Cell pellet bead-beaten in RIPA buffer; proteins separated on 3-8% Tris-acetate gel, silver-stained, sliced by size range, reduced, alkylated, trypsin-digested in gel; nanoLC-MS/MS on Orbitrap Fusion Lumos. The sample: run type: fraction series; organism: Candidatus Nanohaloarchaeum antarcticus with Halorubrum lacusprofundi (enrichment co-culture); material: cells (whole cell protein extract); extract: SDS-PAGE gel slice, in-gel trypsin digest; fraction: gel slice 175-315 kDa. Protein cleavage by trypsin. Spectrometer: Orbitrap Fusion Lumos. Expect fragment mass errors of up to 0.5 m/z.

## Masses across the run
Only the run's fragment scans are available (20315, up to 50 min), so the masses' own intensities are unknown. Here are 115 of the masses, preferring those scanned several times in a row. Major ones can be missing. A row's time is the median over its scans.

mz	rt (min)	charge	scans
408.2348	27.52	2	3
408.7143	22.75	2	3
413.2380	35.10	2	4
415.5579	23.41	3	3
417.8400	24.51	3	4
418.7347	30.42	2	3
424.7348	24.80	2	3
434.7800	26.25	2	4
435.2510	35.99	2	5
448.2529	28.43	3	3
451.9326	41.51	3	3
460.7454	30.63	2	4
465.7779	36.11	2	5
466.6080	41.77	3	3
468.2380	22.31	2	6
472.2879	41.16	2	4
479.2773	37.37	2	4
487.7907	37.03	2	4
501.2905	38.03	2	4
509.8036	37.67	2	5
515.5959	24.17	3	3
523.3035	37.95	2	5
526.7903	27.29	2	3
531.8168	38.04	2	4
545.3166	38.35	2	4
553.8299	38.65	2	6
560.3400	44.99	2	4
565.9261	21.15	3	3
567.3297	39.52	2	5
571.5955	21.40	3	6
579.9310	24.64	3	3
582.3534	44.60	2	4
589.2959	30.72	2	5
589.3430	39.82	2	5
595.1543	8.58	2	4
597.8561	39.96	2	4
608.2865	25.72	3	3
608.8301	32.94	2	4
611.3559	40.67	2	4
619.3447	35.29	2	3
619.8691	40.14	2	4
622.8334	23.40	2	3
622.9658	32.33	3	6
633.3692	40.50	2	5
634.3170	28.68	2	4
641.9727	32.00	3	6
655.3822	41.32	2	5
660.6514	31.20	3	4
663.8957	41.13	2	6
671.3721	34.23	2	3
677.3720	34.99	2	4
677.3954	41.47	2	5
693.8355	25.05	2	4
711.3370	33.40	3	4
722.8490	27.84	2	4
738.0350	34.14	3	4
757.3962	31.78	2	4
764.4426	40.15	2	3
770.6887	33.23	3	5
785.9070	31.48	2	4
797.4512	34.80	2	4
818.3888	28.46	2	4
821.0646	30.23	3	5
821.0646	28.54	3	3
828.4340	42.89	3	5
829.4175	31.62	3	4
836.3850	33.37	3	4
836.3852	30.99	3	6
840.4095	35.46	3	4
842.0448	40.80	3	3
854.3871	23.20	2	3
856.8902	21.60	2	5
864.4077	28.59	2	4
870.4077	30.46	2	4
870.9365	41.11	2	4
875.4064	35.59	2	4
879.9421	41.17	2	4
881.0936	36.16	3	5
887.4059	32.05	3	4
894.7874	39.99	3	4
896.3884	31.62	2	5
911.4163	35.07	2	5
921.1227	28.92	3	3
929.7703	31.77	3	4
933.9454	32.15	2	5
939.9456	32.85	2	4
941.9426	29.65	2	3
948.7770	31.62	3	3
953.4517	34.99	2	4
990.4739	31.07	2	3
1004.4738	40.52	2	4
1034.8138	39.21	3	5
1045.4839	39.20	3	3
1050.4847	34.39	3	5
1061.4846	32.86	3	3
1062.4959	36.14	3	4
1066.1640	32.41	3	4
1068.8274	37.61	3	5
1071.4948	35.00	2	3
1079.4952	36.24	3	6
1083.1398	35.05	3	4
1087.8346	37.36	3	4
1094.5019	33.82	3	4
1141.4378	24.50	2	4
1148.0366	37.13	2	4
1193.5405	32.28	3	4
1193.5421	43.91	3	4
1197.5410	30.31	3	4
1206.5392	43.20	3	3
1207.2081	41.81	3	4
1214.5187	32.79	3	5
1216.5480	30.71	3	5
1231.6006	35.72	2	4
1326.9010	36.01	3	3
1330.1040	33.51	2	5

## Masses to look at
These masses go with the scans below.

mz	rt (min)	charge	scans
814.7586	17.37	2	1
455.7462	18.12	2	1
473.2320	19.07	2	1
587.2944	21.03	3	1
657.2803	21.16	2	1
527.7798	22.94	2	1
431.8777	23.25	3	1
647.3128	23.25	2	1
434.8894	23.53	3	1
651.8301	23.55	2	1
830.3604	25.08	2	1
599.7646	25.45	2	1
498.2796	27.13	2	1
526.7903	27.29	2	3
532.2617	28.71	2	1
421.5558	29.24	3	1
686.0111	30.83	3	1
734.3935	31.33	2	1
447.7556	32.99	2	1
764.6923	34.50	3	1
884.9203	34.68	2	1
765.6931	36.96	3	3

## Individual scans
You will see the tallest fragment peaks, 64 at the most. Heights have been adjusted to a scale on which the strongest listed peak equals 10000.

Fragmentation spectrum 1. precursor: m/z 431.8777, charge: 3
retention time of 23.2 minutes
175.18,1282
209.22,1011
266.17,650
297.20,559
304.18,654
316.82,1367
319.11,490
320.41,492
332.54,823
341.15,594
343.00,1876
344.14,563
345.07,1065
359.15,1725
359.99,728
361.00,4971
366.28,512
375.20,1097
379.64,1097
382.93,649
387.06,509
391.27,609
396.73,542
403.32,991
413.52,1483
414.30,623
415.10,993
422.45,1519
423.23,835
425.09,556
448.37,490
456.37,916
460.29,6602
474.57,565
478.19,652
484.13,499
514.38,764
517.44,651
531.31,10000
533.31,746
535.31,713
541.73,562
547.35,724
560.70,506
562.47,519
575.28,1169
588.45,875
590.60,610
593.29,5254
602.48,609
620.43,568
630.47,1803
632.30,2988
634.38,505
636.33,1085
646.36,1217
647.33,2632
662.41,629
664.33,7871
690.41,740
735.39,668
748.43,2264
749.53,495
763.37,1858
Sequence: HAGPDDAVAGVER
P(correct): 0.99
Matched peaks: {"y1": 175.18, "y2": 304.18, "y3": 403.32, "y4": 460.29, "y5": 531.31, "y6": 630.47, "b2": 209.22, "b3": 266.17, "b5": 478.19, "b6": 593.29, "b6(2+)": 297.20, "b7": 664.33, "b8": 763.37, "b6-H2O": 575.28, "b7-H2O": 646.36}

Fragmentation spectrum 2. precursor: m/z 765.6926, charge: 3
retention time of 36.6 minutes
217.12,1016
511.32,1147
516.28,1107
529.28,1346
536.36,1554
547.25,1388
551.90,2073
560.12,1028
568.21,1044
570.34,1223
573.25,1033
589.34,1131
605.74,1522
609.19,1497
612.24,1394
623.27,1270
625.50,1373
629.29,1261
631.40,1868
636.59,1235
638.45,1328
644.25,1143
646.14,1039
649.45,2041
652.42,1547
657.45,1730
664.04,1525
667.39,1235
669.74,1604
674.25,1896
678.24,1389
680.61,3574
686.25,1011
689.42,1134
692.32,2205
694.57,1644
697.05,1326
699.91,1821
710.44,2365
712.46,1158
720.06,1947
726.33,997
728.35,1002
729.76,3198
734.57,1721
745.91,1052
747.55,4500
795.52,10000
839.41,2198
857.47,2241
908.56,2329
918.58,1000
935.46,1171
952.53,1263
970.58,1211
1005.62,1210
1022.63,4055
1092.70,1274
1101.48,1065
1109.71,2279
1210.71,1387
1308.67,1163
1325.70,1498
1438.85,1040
Sequence: no reliable match

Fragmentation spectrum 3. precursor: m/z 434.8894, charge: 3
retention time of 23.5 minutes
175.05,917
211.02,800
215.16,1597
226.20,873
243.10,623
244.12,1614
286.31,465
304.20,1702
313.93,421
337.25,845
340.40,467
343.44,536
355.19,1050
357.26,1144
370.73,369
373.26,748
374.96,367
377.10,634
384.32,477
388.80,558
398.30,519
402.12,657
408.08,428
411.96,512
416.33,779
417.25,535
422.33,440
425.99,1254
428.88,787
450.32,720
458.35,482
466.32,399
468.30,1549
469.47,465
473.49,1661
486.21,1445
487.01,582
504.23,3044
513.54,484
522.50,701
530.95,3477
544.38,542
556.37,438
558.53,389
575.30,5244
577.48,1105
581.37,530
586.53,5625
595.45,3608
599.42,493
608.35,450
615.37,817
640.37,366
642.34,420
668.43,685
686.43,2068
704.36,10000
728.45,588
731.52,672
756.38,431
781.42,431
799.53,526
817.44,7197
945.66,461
Sequence: LEDKIEAAEER
P(correct): 0.99
Matched peaks: {"y1": 175.05, "y2": 304.20, "y4": 504.23, "y5": 575.30, "y6": 704.36, "y7": 817.44, "y8": 945.66, "y8(2+)": 473.49, "y9(2+)": 530.95, "y10(2+)": 595.45, "b2": 243.10, "b5": 599.42, "b6": 728.45, "b7": 799.53, "y10-H2O(2+)": 586.53, "b4-H2O": 468.30, "b5-H2O": 581.37, "b7-H2O": 781.42, "a2": 215.16, "b4 or y4-H2O": 486.21, "b4-H2O iso1": 469.47}

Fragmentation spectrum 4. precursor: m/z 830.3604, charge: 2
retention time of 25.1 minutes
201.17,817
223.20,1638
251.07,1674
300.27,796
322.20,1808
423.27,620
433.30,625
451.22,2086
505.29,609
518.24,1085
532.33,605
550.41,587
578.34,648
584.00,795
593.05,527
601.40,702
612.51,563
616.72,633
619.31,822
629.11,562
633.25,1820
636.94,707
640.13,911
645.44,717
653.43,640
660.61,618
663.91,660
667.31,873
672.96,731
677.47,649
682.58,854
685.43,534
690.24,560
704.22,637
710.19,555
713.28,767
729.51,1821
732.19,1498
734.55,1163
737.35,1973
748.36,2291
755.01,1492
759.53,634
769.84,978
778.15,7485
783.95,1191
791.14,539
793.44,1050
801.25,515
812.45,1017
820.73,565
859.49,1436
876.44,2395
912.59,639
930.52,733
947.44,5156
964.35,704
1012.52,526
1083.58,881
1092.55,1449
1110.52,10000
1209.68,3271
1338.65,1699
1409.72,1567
Sequence: SYAEVYAQDDNQEK
P(correct): 0.99
Matched peaks: {"y4": 518.24, "y5": 633.25, "y6": 748.36, "y7": 876.44, "y8": 947.44, "y9": 1110.52, "y10": 1209.68, "y11": 1338.65, "y12": 1409.72, "b2": 251.07, "b3": 322.20, "b4": 451.22, "b5": 550.41, "b6": 713.28, "b8": 912.59, "y8-NH3": 930.52, "y9-H2O": 1092.55, "y13-H2O(2+)": 778.15, "b4-H2O": 433.30, "b5-H2O": 532.33, "a2": 223.20, "a4": 423.27, "a6": 685.43}

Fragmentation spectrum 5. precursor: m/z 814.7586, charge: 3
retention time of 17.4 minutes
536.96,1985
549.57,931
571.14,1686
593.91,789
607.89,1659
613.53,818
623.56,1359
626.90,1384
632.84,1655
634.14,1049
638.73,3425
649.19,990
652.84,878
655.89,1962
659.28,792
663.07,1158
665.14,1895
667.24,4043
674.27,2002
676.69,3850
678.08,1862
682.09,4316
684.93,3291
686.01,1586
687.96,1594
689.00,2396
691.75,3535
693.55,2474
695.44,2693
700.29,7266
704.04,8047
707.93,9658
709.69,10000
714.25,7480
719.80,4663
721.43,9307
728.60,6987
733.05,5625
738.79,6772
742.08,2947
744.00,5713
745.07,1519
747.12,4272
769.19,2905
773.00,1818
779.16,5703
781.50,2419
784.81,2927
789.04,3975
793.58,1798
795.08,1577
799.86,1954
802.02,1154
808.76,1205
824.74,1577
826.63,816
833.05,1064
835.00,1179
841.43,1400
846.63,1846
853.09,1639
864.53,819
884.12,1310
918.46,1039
Sequence: no reliable match

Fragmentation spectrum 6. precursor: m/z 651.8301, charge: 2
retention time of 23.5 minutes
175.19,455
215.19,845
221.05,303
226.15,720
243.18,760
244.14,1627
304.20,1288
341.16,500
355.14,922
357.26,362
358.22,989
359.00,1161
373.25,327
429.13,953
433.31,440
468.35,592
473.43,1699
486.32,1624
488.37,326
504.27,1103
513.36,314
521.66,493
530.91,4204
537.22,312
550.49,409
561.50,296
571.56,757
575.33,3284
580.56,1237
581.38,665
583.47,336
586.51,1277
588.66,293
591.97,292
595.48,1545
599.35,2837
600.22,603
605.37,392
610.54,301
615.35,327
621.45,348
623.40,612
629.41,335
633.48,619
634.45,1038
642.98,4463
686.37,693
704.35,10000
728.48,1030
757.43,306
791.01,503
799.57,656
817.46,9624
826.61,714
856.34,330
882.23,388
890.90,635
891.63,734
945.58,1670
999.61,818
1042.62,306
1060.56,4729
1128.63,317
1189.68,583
Same neutral mass as scan 3, in a different charge state and at about the same time. Shared peaks include scan 3's y4, y5, y6, y7, y8, y8(2+), y9(2+) and y10(2+).
Sequence: LEDKIEAAEER
P(correct): 0.99
Matched peaks: {"y1": 175.19, "y2": 304.20, "y3": 433.31, "y4": 504.27, "y5": 575.33, "y6": 704.35, "y7": 817.46, "y8": 945.58, "y8(2+)": 473.43, "y9": 1060.56, "y9(2+)": 530.91, "y10": 1189.68, "y10(2+)": 595.48, "b2": 243.18, "b3": 358.22, "b4": 486.32, "b5": 599.35, "b6": 728.48, "b9": 999.61, "b10": 1128.63, "y6-H2O": 686.37, "y9-H2O": 1042.62, "y10-H2O(2+)": 586.51, "b4-H2O": 468.35, "a2": 215.19, "prec-H2O(2+)": 642.98, "b5 iso1": 600.22}

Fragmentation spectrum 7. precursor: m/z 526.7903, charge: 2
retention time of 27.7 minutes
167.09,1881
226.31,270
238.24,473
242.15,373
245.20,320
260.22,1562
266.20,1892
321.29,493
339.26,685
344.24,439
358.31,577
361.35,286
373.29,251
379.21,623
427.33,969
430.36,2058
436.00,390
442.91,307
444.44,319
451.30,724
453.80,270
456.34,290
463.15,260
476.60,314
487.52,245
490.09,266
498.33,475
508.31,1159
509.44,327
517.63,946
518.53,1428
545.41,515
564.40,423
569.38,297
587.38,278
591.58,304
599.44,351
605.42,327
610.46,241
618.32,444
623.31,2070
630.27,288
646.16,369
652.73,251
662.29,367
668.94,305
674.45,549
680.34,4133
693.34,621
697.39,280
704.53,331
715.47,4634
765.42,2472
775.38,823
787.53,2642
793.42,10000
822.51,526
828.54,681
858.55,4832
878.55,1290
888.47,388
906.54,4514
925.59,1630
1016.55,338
Sequence: H[Carbamidomethyl]ALEDGLLK
P(correct): 0.45
Could also be: [Carbamidomethyl]-HALEDGLLK, 0.40
Matched peaks for the leading candidate: {"y2": 260.22, "y3": 373.29, "y4": 430.36, "y5": 545.41, "y6": 674.45, "y7": 787.53, "y8": 858.55, "b2": 266.20, "b3": 379.21, "b4": 508.31, "b5": 623.31, "b6": 680.34, "b7": 793.42, "b8": 906.54, "y2-H2O": 242.15, "b3-H2O": 361.35, "b6-H2O": 662.29, "b7-H2O": 775.38, "b8-H2O": 888.47, "a1": 167.09, "a2": 238.24, "a7": 765.42, "a8": 878.55, "prec-H2O(2+)": 517.63, "b4 iso1": 509.44}

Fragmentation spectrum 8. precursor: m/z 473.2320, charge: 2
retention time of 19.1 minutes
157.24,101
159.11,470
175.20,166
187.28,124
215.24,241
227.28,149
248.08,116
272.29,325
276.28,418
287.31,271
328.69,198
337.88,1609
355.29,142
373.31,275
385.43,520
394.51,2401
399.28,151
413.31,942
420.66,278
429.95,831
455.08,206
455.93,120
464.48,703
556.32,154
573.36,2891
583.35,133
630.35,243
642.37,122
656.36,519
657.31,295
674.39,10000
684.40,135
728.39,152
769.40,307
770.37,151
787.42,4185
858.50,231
Sequence: SAITC[Carbamidomethyl]HTR
P(correct): 0.99
Matched peaks: {"y1": 175.20, "y2": 276.28, "y3": 413.31, "y4": 573.36, "y4(2+)": 287.31, "y5": 674.39, "y5(2+)": 337.88, "y6": 787.42, "y6(2+)": 394.51, "y7": 858.50, "y7(2+)": 429.95, "b2": 159.11, "b3": 272.29, "b4": 373.31, "y5-H2O": 656.36, "y6-H2O": 769.40, "y6-H2O(2+)": 385.43, "b4-H2O": 355.29, "prec-H2O(2+)": 464.48}

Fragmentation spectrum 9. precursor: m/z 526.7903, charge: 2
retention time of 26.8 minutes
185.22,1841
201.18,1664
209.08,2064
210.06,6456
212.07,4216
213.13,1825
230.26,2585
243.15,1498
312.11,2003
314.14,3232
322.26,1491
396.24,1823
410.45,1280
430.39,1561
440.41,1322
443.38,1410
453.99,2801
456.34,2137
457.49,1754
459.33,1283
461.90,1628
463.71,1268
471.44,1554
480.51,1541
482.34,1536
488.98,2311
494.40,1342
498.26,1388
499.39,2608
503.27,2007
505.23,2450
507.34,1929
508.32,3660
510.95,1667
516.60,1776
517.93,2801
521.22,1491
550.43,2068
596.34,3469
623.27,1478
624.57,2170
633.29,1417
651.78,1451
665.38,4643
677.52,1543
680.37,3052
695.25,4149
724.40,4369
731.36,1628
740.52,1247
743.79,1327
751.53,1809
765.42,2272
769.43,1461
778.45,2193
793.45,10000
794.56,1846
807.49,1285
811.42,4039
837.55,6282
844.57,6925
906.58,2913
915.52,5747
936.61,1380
Sequence: HALE[Carbamidomethyl]DGLLK
P(correct): 0.60
Could also be: HALED[Carbamidomethyl]GLLK, 0.15
Matched peaks for the leading candidate: {"y4": 430.39, "y6": 731.36, "y7": 844.57, "y8": 915.52, "b2": 209.08, "b3": 322.26, "b4": 508.32, "b5": 623.27, "b6": 680.37, "b7": 793.45, "b8": 906.58, "prec-H2O(2+)": 517.93, "b7 iso1": 794.56}

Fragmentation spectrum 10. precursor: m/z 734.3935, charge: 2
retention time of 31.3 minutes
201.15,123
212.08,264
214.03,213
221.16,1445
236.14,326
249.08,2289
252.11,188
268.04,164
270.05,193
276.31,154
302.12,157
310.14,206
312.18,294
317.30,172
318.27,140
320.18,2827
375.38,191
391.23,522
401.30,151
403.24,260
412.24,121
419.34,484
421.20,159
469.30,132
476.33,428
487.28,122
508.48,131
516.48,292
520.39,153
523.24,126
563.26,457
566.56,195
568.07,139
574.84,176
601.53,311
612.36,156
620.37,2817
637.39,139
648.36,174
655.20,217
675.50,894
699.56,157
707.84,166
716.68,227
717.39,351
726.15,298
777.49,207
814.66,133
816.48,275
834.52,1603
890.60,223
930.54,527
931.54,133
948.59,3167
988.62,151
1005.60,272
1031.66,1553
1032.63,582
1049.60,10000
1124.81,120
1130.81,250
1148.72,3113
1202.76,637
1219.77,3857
Sequence: TFAVTNTLGSTVTR
P(correct): 0.99
Matched peaks: {"y4": 476.33, "y5": 563.26, "y6": 620.37, "y8": 834.52, "y9": 948.59, "y10": 1049.60, "y11": 1148.72, "y12": 1219.77, "b2": 249.08, "b3": 320.18, "b4": 419.34, "y8-H2O": 816.48, "y9-H2O": 930.54, "y10-H2O": 1031.66, "y10-H2O(2+)": 516.48, "y12-NH3": 1202.76, "y12-H2O(2+)": 601.53, "b7-H2O": 717.39, "a2": 221.16, "a4": 391.23}

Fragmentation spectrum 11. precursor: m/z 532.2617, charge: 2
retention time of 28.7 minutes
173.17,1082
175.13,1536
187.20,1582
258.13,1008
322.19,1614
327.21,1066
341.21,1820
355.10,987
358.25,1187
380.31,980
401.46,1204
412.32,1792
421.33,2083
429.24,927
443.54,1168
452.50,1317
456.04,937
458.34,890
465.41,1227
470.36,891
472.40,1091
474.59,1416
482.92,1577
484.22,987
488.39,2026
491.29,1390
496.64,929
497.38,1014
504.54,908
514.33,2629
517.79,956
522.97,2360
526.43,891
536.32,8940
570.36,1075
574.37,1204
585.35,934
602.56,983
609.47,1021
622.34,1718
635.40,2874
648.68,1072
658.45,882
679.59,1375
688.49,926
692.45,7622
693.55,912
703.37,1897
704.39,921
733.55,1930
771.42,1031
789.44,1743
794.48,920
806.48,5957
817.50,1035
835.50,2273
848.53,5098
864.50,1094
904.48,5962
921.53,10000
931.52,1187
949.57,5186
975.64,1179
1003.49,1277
Sequence: AADNGVDVFR
P(correct): 0.99
Matched peaks: {"y1": 175.13, "y2": 322.19, "y3": 421.33, "y4": 536.32, "y5": 635.40, "y6": 692.45, "y7": 806.48, "y8": 921.53, "b3": 258.13, "b5": 429.24, "y7-NH3": 789.44, "y8-NH3": 904.48, "b4-NH3": 355.10, "y6 iso1": 693.55}

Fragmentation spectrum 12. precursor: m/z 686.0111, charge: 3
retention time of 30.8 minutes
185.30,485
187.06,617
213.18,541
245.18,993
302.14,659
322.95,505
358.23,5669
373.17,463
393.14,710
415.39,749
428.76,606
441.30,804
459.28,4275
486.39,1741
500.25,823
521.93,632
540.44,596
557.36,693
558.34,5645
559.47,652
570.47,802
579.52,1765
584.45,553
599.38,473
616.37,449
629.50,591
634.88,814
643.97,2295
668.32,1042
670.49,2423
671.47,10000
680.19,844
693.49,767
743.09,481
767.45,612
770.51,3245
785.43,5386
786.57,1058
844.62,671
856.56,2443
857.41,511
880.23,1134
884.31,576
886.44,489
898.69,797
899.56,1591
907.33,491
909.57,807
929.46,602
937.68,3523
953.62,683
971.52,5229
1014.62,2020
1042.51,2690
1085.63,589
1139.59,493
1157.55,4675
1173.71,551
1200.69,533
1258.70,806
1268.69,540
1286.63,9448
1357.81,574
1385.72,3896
Sequence: LRDDGLDADADEVIVTPGGK
P(correct): 0.99
Matched peaks: {"y4": 358.23, "y5": 459.28, "y6": 558.34, "y7": 671.47, "y8": 770.51, "y9": 899.56, "y10": 1014.62, "y11": 1085.63, "y12": 1200.69, "b4": 500.25, "b5": 557.36, "b6": 670.49, "b7": 785.43, "b7(2+)": 393.14, "b8": 856.56, "b8(2+)": 428.76, "b9": 971.52, "b9(2+)": 486.39, "b10": 1042.51, "b10(2+)": 521.93, "b11": 1157.55, "b11(2+)": 579.52, "b12": 1286.63, "b12(2+)": 643.97, "b13": 1385.72, "b13(2+)": 693.49, "b17(2+)": 898.69, "y2-NH3": 187.06, "y5-H2O": 441.30, "y6-H2O": 540.44, "b7-H2O": 767.45, "b11-H2O": 1139.59, "b11-H2O(2+)": 570.47, "b12-H2O(2+)": 634.88, "prec-H2O(3+)": 680.19, "y6 iso1": 559.47, "b7 iso1": 786.57, "b8 iso1": 857.41}

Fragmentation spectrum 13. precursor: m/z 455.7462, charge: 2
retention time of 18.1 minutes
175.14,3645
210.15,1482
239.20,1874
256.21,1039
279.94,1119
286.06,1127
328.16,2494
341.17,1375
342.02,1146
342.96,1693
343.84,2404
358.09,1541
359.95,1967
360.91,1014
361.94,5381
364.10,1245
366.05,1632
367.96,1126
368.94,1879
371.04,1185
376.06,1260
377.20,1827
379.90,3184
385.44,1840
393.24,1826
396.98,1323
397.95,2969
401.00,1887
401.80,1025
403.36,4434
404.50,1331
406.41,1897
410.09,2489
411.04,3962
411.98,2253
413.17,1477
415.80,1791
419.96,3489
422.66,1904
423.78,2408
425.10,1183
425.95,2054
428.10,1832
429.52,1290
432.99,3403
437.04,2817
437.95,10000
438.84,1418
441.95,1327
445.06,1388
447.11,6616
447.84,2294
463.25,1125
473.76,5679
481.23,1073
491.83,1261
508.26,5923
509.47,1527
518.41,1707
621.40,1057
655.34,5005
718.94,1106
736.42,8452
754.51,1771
Sequence: VRHDIDR
P(correct): 0.99
Matched peaks: {"y1": 175.14, "y3": 403.36, "y4": 518.41, "y5": 655.34, "y5(2+)": 328.16, "y6(2+)": 406.41, "b2": 256.21, "b3": 393.24, "b4": 508.26, "b5": 621.40, "b6": 736.42, "b2-NH3": 239.20, "prec-H2O(2+)": 447.11, "y3 iso1": 404.50}

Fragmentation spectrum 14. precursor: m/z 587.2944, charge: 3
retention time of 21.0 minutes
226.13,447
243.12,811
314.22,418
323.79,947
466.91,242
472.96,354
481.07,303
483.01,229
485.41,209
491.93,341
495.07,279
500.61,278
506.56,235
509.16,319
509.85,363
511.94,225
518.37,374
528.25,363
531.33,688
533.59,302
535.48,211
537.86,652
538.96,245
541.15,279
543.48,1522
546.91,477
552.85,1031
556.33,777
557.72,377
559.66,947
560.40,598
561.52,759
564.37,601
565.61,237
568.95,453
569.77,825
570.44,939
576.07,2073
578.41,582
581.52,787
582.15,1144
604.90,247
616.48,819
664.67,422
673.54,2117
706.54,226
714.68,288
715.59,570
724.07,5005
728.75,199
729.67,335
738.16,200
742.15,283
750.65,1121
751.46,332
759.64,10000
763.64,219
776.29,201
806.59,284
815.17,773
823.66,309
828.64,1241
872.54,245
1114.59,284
Sequence: NQATNLTGKADDRAER
P(correct): 0.99
Matched peaks: {"y4": 531.33, "y5(2+)": 323.79, "y10(2+)": 559.66, "y11(2+)": 616.48, "y12(2+)": 673.54, "y13(2+)": 724.07, "y14(2+)": 759.64, "y15(2+)": 823.66, "b2": 243.12, "b3": 314.22, "b11": 1114.59, "y14-H2O(2+)": 750.65, "y15-H2O(3+)": 543.48, "b2-NH3": 226.13}

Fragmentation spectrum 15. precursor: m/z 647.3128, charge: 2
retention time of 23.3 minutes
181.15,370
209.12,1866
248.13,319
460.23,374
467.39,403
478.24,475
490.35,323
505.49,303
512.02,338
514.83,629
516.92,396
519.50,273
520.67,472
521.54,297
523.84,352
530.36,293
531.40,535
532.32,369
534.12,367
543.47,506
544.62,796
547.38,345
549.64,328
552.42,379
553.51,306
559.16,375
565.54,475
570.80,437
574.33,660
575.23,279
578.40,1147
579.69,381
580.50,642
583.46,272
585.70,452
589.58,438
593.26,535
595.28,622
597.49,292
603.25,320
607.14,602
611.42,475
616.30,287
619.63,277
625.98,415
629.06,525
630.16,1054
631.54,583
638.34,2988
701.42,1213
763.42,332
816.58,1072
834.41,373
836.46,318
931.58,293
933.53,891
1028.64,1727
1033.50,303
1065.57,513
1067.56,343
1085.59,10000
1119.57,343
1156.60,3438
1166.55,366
The same neutral mass as scan 1, in a different charge state and at about the same time. Shared peaks include that scan's b2, b5, b6, b8 and y5.
Sequence: HAGPDDAVAGVER
P(correct): 0.99
Matched peaks: {"y5": 531.40, "y7": 701.42, "y8": 816.58, "y9": 931.58, "y10": 1028.64, "y10(2+)": 514.83, "y11": 1085.59, "y12": 1156.60, "b2": 209.12, "b5": 478.24, "b6": 593.26, "b8": 763.42, "b9": 834.41, "b12": 1119.57, "y11-H2O": 1067.56, "b3-H2O": 248.13, "a2": 181.15, "prec-H2O(2+)": 638.34}

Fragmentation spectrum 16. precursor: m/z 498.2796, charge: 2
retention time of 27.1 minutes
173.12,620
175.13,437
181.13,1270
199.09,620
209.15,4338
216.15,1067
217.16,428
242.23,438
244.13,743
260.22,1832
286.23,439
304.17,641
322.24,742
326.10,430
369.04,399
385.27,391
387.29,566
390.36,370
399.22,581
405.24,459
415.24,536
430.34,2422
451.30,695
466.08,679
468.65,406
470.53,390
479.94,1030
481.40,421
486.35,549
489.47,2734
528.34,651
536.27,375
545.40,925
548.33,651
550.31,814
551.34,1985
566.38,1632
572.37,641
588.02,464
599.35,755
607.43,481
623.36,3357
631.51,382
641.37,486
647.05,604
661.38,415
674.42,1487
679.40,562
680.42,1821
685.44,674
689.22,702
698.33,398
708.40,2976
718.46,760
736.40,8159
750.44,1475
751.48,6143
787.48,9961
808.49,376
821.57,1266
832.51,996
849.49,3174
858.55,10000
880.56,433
Sequence: HALEDGLLK
P(correct): 0.99
Matched peaks: {"y2": 260.22, "y4": 430.34, "y5": 545.40, "y6": 674.42, "y7": 787.48, "y8": 858.55, "b2": 209.15, "b3": 322.24, "b4": 451.30, "b5": 566.38, "b6": 623.36, "b7": 736.40, "b8": 849.49, "y2-H2O": 242.23, "y5-NH3": 528.34, "b3-H2O": 304.17, "b5-H2O": 548.33, "b7-H2O": 718.46, "a2": 181.13, "a7": 708.40, "prec-H2O(2+)": 489.47}

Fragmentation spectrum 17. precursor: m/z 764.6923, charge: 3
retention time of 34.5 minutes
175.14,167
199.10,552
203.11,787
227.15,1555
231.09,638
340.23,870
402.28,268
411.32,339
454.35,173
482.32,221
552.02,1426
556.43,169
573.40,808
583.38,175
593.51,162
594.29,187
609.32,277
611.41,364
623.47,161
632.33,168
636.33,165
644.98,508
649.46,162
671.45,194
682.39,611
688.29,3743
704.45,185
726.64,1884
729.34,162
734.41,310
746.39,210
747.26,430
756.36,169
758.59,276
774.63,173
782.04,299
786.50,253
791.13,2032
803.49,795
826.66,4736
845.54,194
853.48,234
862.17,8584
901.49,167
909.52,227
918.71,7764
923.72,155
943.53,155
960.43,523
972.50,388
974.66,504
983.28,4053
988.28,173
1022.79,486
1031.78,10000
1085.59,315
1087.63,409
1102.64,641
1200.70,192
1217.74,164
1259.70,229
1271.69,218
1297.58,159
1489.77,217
Sequence: TEPEIAAEYADLADDDLRER
P(correct): 0.99
Matched peaks: {"y1": 175.14, "y4": 573.40, "y6": 803.49, "y6(2+)": 402.28, "y9": 1102.64, "y9(2+)": 552.02, "y10(2+)": 609.32, "y11(2+)": 644.98, "y12(2+)": 726.64, "y13(2+)": 791.13, "y14(2+)": 826.66, "y15(2+)": 862.17, "y16(2+)": 918.71, "y17(2+)": 983.28, "y18(2+)": 1031.78, "b2": 231.09, "b14": 1489.77, "y6-NH3": 786.50, "y8-NH3": 972.50, "y9-NH3": 1085.59, "y11-NH3": 1271.69, "y13-H2O(2+)": 782.04, "y16-H2O(2+)": 909.52, "a2": 203.11}

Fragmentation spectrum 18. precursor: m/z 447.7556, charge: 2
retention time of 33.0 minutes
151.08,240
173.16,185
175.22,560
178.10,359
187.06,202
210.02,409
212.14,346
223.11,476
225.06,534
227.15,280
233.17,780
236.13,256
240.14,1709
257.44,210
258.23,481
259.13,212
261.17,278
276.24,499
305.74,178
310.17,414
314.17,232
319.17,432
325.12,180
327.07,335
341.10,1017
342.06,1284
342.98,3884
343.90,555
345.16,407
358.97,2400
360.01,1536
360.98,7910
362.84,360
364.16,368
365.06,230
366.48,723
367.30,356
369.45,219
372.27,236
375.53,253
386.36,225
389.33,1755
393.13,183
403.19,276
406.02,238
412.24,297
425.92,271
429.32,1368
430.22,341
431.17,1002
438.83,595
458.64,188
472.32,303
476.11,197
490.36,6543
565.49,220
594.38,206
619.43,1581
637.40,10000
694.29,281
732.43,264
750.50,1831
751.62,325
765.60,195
Sequence: GSLFTLTR
P(correct): 0.99
Matched peaks: {"y1": 175.22, "y2": 276.24, "y3": 389.33, "y4": 490.36, "y5": 637.40, "y6": 750.50, "b6": 619.43, "y3-NH3": 372.27, "y4-H2O": 472.32, "b3-H2O": 240.14, "y6 iso1": 751.62}

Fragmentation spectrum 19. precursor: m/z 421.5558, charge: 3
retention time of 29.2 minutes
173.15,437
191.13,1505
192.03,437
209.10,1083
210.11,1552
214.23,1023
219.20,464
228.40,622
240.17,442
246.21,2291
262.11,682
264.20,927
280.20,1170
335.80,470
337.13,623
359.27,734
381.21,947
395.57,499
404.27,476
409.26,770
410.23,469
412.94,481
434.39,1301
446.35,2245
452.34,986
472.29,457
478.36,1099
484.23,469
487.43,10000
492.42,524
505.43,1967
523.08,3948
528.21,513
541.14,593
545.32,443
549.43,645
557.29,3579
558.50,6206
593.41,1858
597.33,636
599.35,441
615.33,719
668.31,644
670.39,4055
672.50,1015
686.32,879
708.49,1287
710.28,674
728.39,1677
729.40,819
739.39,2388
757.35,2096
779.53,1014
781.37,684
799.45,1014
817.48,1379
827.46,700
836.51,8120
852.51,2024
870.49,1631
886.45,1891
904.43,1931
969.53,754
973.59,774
Sequence: FAAHGADFSIVK
P(correct): 0.99
Matched peaks: {"y2": 246.21, "y3": 359.27, "y4": 446.35, "y5": 593.41, "y6": 708.49, "y7": 779.53, "y8": 836.51, "y9": 973.59, "y9(2+)": 487.43, "y10(2+)": 523.08, "y11(2+)": 558.50, "b2": 219.20, "b4(2+)": 214.23, "b5": 484.23, "b7": 670.39, "b7(2+)": 335.80, "b8": 817.48, "b9": 904.43, "y9-H2O(2+)": 478.36, "b9-H2O": 886.45, "a2": 191.13, "a3": 262.11}

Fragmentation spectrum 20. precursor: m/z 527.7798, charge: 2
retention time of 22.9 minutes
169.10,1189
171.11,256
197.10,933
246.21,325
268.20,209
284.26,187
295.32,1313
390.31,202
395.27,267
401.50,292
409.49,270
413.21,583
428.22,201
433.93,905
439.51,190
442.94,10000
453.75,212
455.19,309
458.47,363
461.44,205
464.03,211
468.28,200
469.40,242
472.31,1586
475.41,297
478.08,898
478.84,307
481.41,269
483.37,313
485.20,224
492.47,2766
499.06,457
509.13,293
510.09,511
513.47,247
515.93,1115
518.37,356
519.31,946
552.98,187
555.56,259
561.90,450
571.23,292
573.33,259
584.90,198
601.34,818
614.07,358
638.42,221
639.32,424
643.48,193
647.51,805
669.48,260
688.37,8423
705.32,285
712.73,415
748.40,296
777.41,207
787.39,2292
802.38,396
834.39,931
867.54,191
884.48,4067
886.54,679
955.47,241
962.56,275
Sequence: VAPVSEPEAR
P(correct): 0.99
Matched peaks: {"y2": 246.21, "y4": 472.31, "y5": 601.34, "y6": 688.37, "y7": 787.39, "y8": 884.48, "y8(2+)": 442.94, "y9": 955.47, "y9(2+)": 478.08, "b2": 171.11, "b3": 268.20, "y4-NH3": 455.19, "y8-H2O(2+)": 433.93}

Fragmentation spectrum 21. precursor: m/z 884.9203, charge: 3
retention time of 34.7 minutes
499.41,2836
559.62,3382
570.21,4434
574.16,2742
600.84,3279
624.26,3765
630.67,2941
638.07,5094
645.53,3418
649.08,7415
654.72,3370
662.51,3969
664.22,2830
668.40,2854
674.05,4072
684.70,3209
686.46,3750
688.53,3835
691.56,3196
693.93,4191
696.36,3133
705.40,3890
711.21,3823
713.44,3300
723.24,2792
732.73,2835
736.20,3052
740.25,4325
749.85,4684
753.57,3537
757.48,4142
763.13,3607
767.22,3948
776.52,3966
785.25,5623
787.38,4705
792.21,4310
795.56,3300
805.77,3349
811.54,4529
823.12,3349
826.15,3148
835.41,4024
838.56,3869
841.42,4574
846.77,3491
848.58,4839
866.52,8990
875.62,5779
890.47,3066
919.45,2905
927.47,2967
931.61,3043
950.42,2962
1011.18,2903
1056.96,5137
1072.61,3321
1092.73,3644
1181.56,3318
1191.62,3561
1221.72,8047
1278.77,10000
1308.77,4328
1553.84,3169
Sequence: unassigned

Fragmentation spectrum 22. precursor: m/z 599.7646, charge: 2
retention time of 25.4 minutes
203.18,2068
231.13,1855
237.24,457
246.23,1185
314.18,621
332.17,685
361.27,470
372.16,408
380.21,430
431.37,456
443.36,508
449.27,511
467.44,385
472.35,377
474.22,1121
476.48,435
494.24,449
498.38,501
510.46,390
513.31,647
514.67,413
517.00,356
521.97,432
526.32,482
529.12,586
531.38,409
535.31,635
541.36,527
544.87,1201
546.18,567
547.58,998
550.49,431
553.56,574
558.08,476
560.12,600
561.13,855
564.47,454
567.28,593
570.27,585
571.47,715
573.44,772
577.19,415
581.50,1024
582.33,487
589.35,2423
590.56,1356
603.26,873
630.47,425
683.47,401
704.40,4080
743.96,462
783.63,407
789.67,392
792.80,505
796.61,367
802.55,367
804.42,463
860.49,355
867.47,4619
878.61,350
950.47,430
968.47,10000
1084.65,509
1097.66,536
Sequence: TETYDDLDAR
P(correct): 0.99
Matched peaks: {"y2": 246.23, "y3": 361.27, "y4": 474.22, "y5": 589.35, "y6": 704.40, "y7": 867.47, "y8": 968.47, "y9": 1097.66, "b2": 231.13, "b3": 332.17, "y8-H2O": 950.47, "b3-H2O": 314.18, "a2": 203.18}

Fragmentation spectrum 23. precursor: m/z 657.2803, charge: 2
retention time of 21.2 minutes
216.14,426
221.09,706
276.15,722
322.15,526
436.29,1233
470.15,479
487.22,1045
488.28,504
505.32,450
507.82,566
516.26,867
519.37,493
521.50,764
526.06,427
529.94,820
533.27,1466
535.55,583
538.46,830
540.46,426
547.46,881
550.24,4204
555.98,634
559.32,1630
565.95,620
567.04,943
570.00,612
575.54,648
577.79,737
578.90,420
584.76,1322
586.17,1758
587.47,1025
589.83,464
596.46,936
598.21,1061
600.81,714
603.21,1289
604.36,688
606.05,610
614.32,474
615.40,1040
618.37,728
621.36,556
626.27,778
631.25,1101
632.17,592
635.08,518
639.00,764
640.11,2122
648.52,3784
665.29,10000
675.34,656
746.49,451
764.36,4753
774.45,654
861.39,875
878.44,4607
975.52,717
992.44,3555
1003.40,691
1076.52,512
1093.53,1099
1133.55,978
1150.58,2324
Sequence: YGTNNVDNC[Carbamidomethyl]TR
P(correct): 0.99
Matched peaks: {"y2": 276.15, "y5": 665.29, "y6": 764.36, "y7": 878.44, "y8": 992.44, "y9": 1093.53, "y9(2+)": 547.46, "y10": 1150.58, "b2": 221.09, "b3": 322.15, "y8-NH3": 975.52, "y9-NH3": 1076.52, "y9-H2O(2+)": 538.46, "y10-NH3": 1133.55, "b6-H2O": 631.25, "a6": 621.36, "y3 or b4": 436.29, "b5-NH3 or y4-NH3": 533.27, "y4 or b5": 550.24, "b8-NH3 or y7-NH3": 861.39, "prec-H2O(2+)": 648.52, "b6-H2O iso1": 632.17}

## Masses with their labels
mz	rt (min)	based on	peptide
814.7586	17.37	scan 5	not assigned
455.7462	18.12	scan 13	VRHDIDR
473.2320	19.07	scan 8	SAITC[Carbamidomethyl]HTR
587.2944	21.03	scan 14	NQATNLTGKADDRAER
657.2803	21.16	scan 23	YGTNNVDNC[Carbamidomethyl]TR
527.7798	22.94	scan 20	VAPVSEPEAR
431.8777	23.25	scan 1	HAGPDDAVAGVER
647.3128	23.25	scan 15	HAGPDDAVAGVER
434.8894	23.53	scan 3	LEDKIEAAEER
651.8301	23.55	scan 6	LEDKIEAAEER
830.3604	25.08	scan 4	SYAEVYAQDDNQEK
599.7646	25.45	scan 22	TETYDDLDAR
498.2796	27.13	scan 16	HALEDGLLK
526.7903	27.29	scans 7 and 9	HALE[Carbamidomethyl]DGLLK (uncertain)
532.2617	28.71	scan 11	AADNGVDVFR
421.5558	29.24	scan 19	FAAHGADFSIVK
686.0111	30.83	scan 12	LRDDGLDADADEVIVTPGGK
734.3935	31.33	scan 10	TFAVTNTLGSTVTR
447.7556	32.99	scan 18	GSLFTLTR
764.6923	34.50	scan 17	TEPEIAAEYADLADDDLRER
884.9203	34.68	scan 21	not assigned
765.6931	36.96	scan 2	not assigned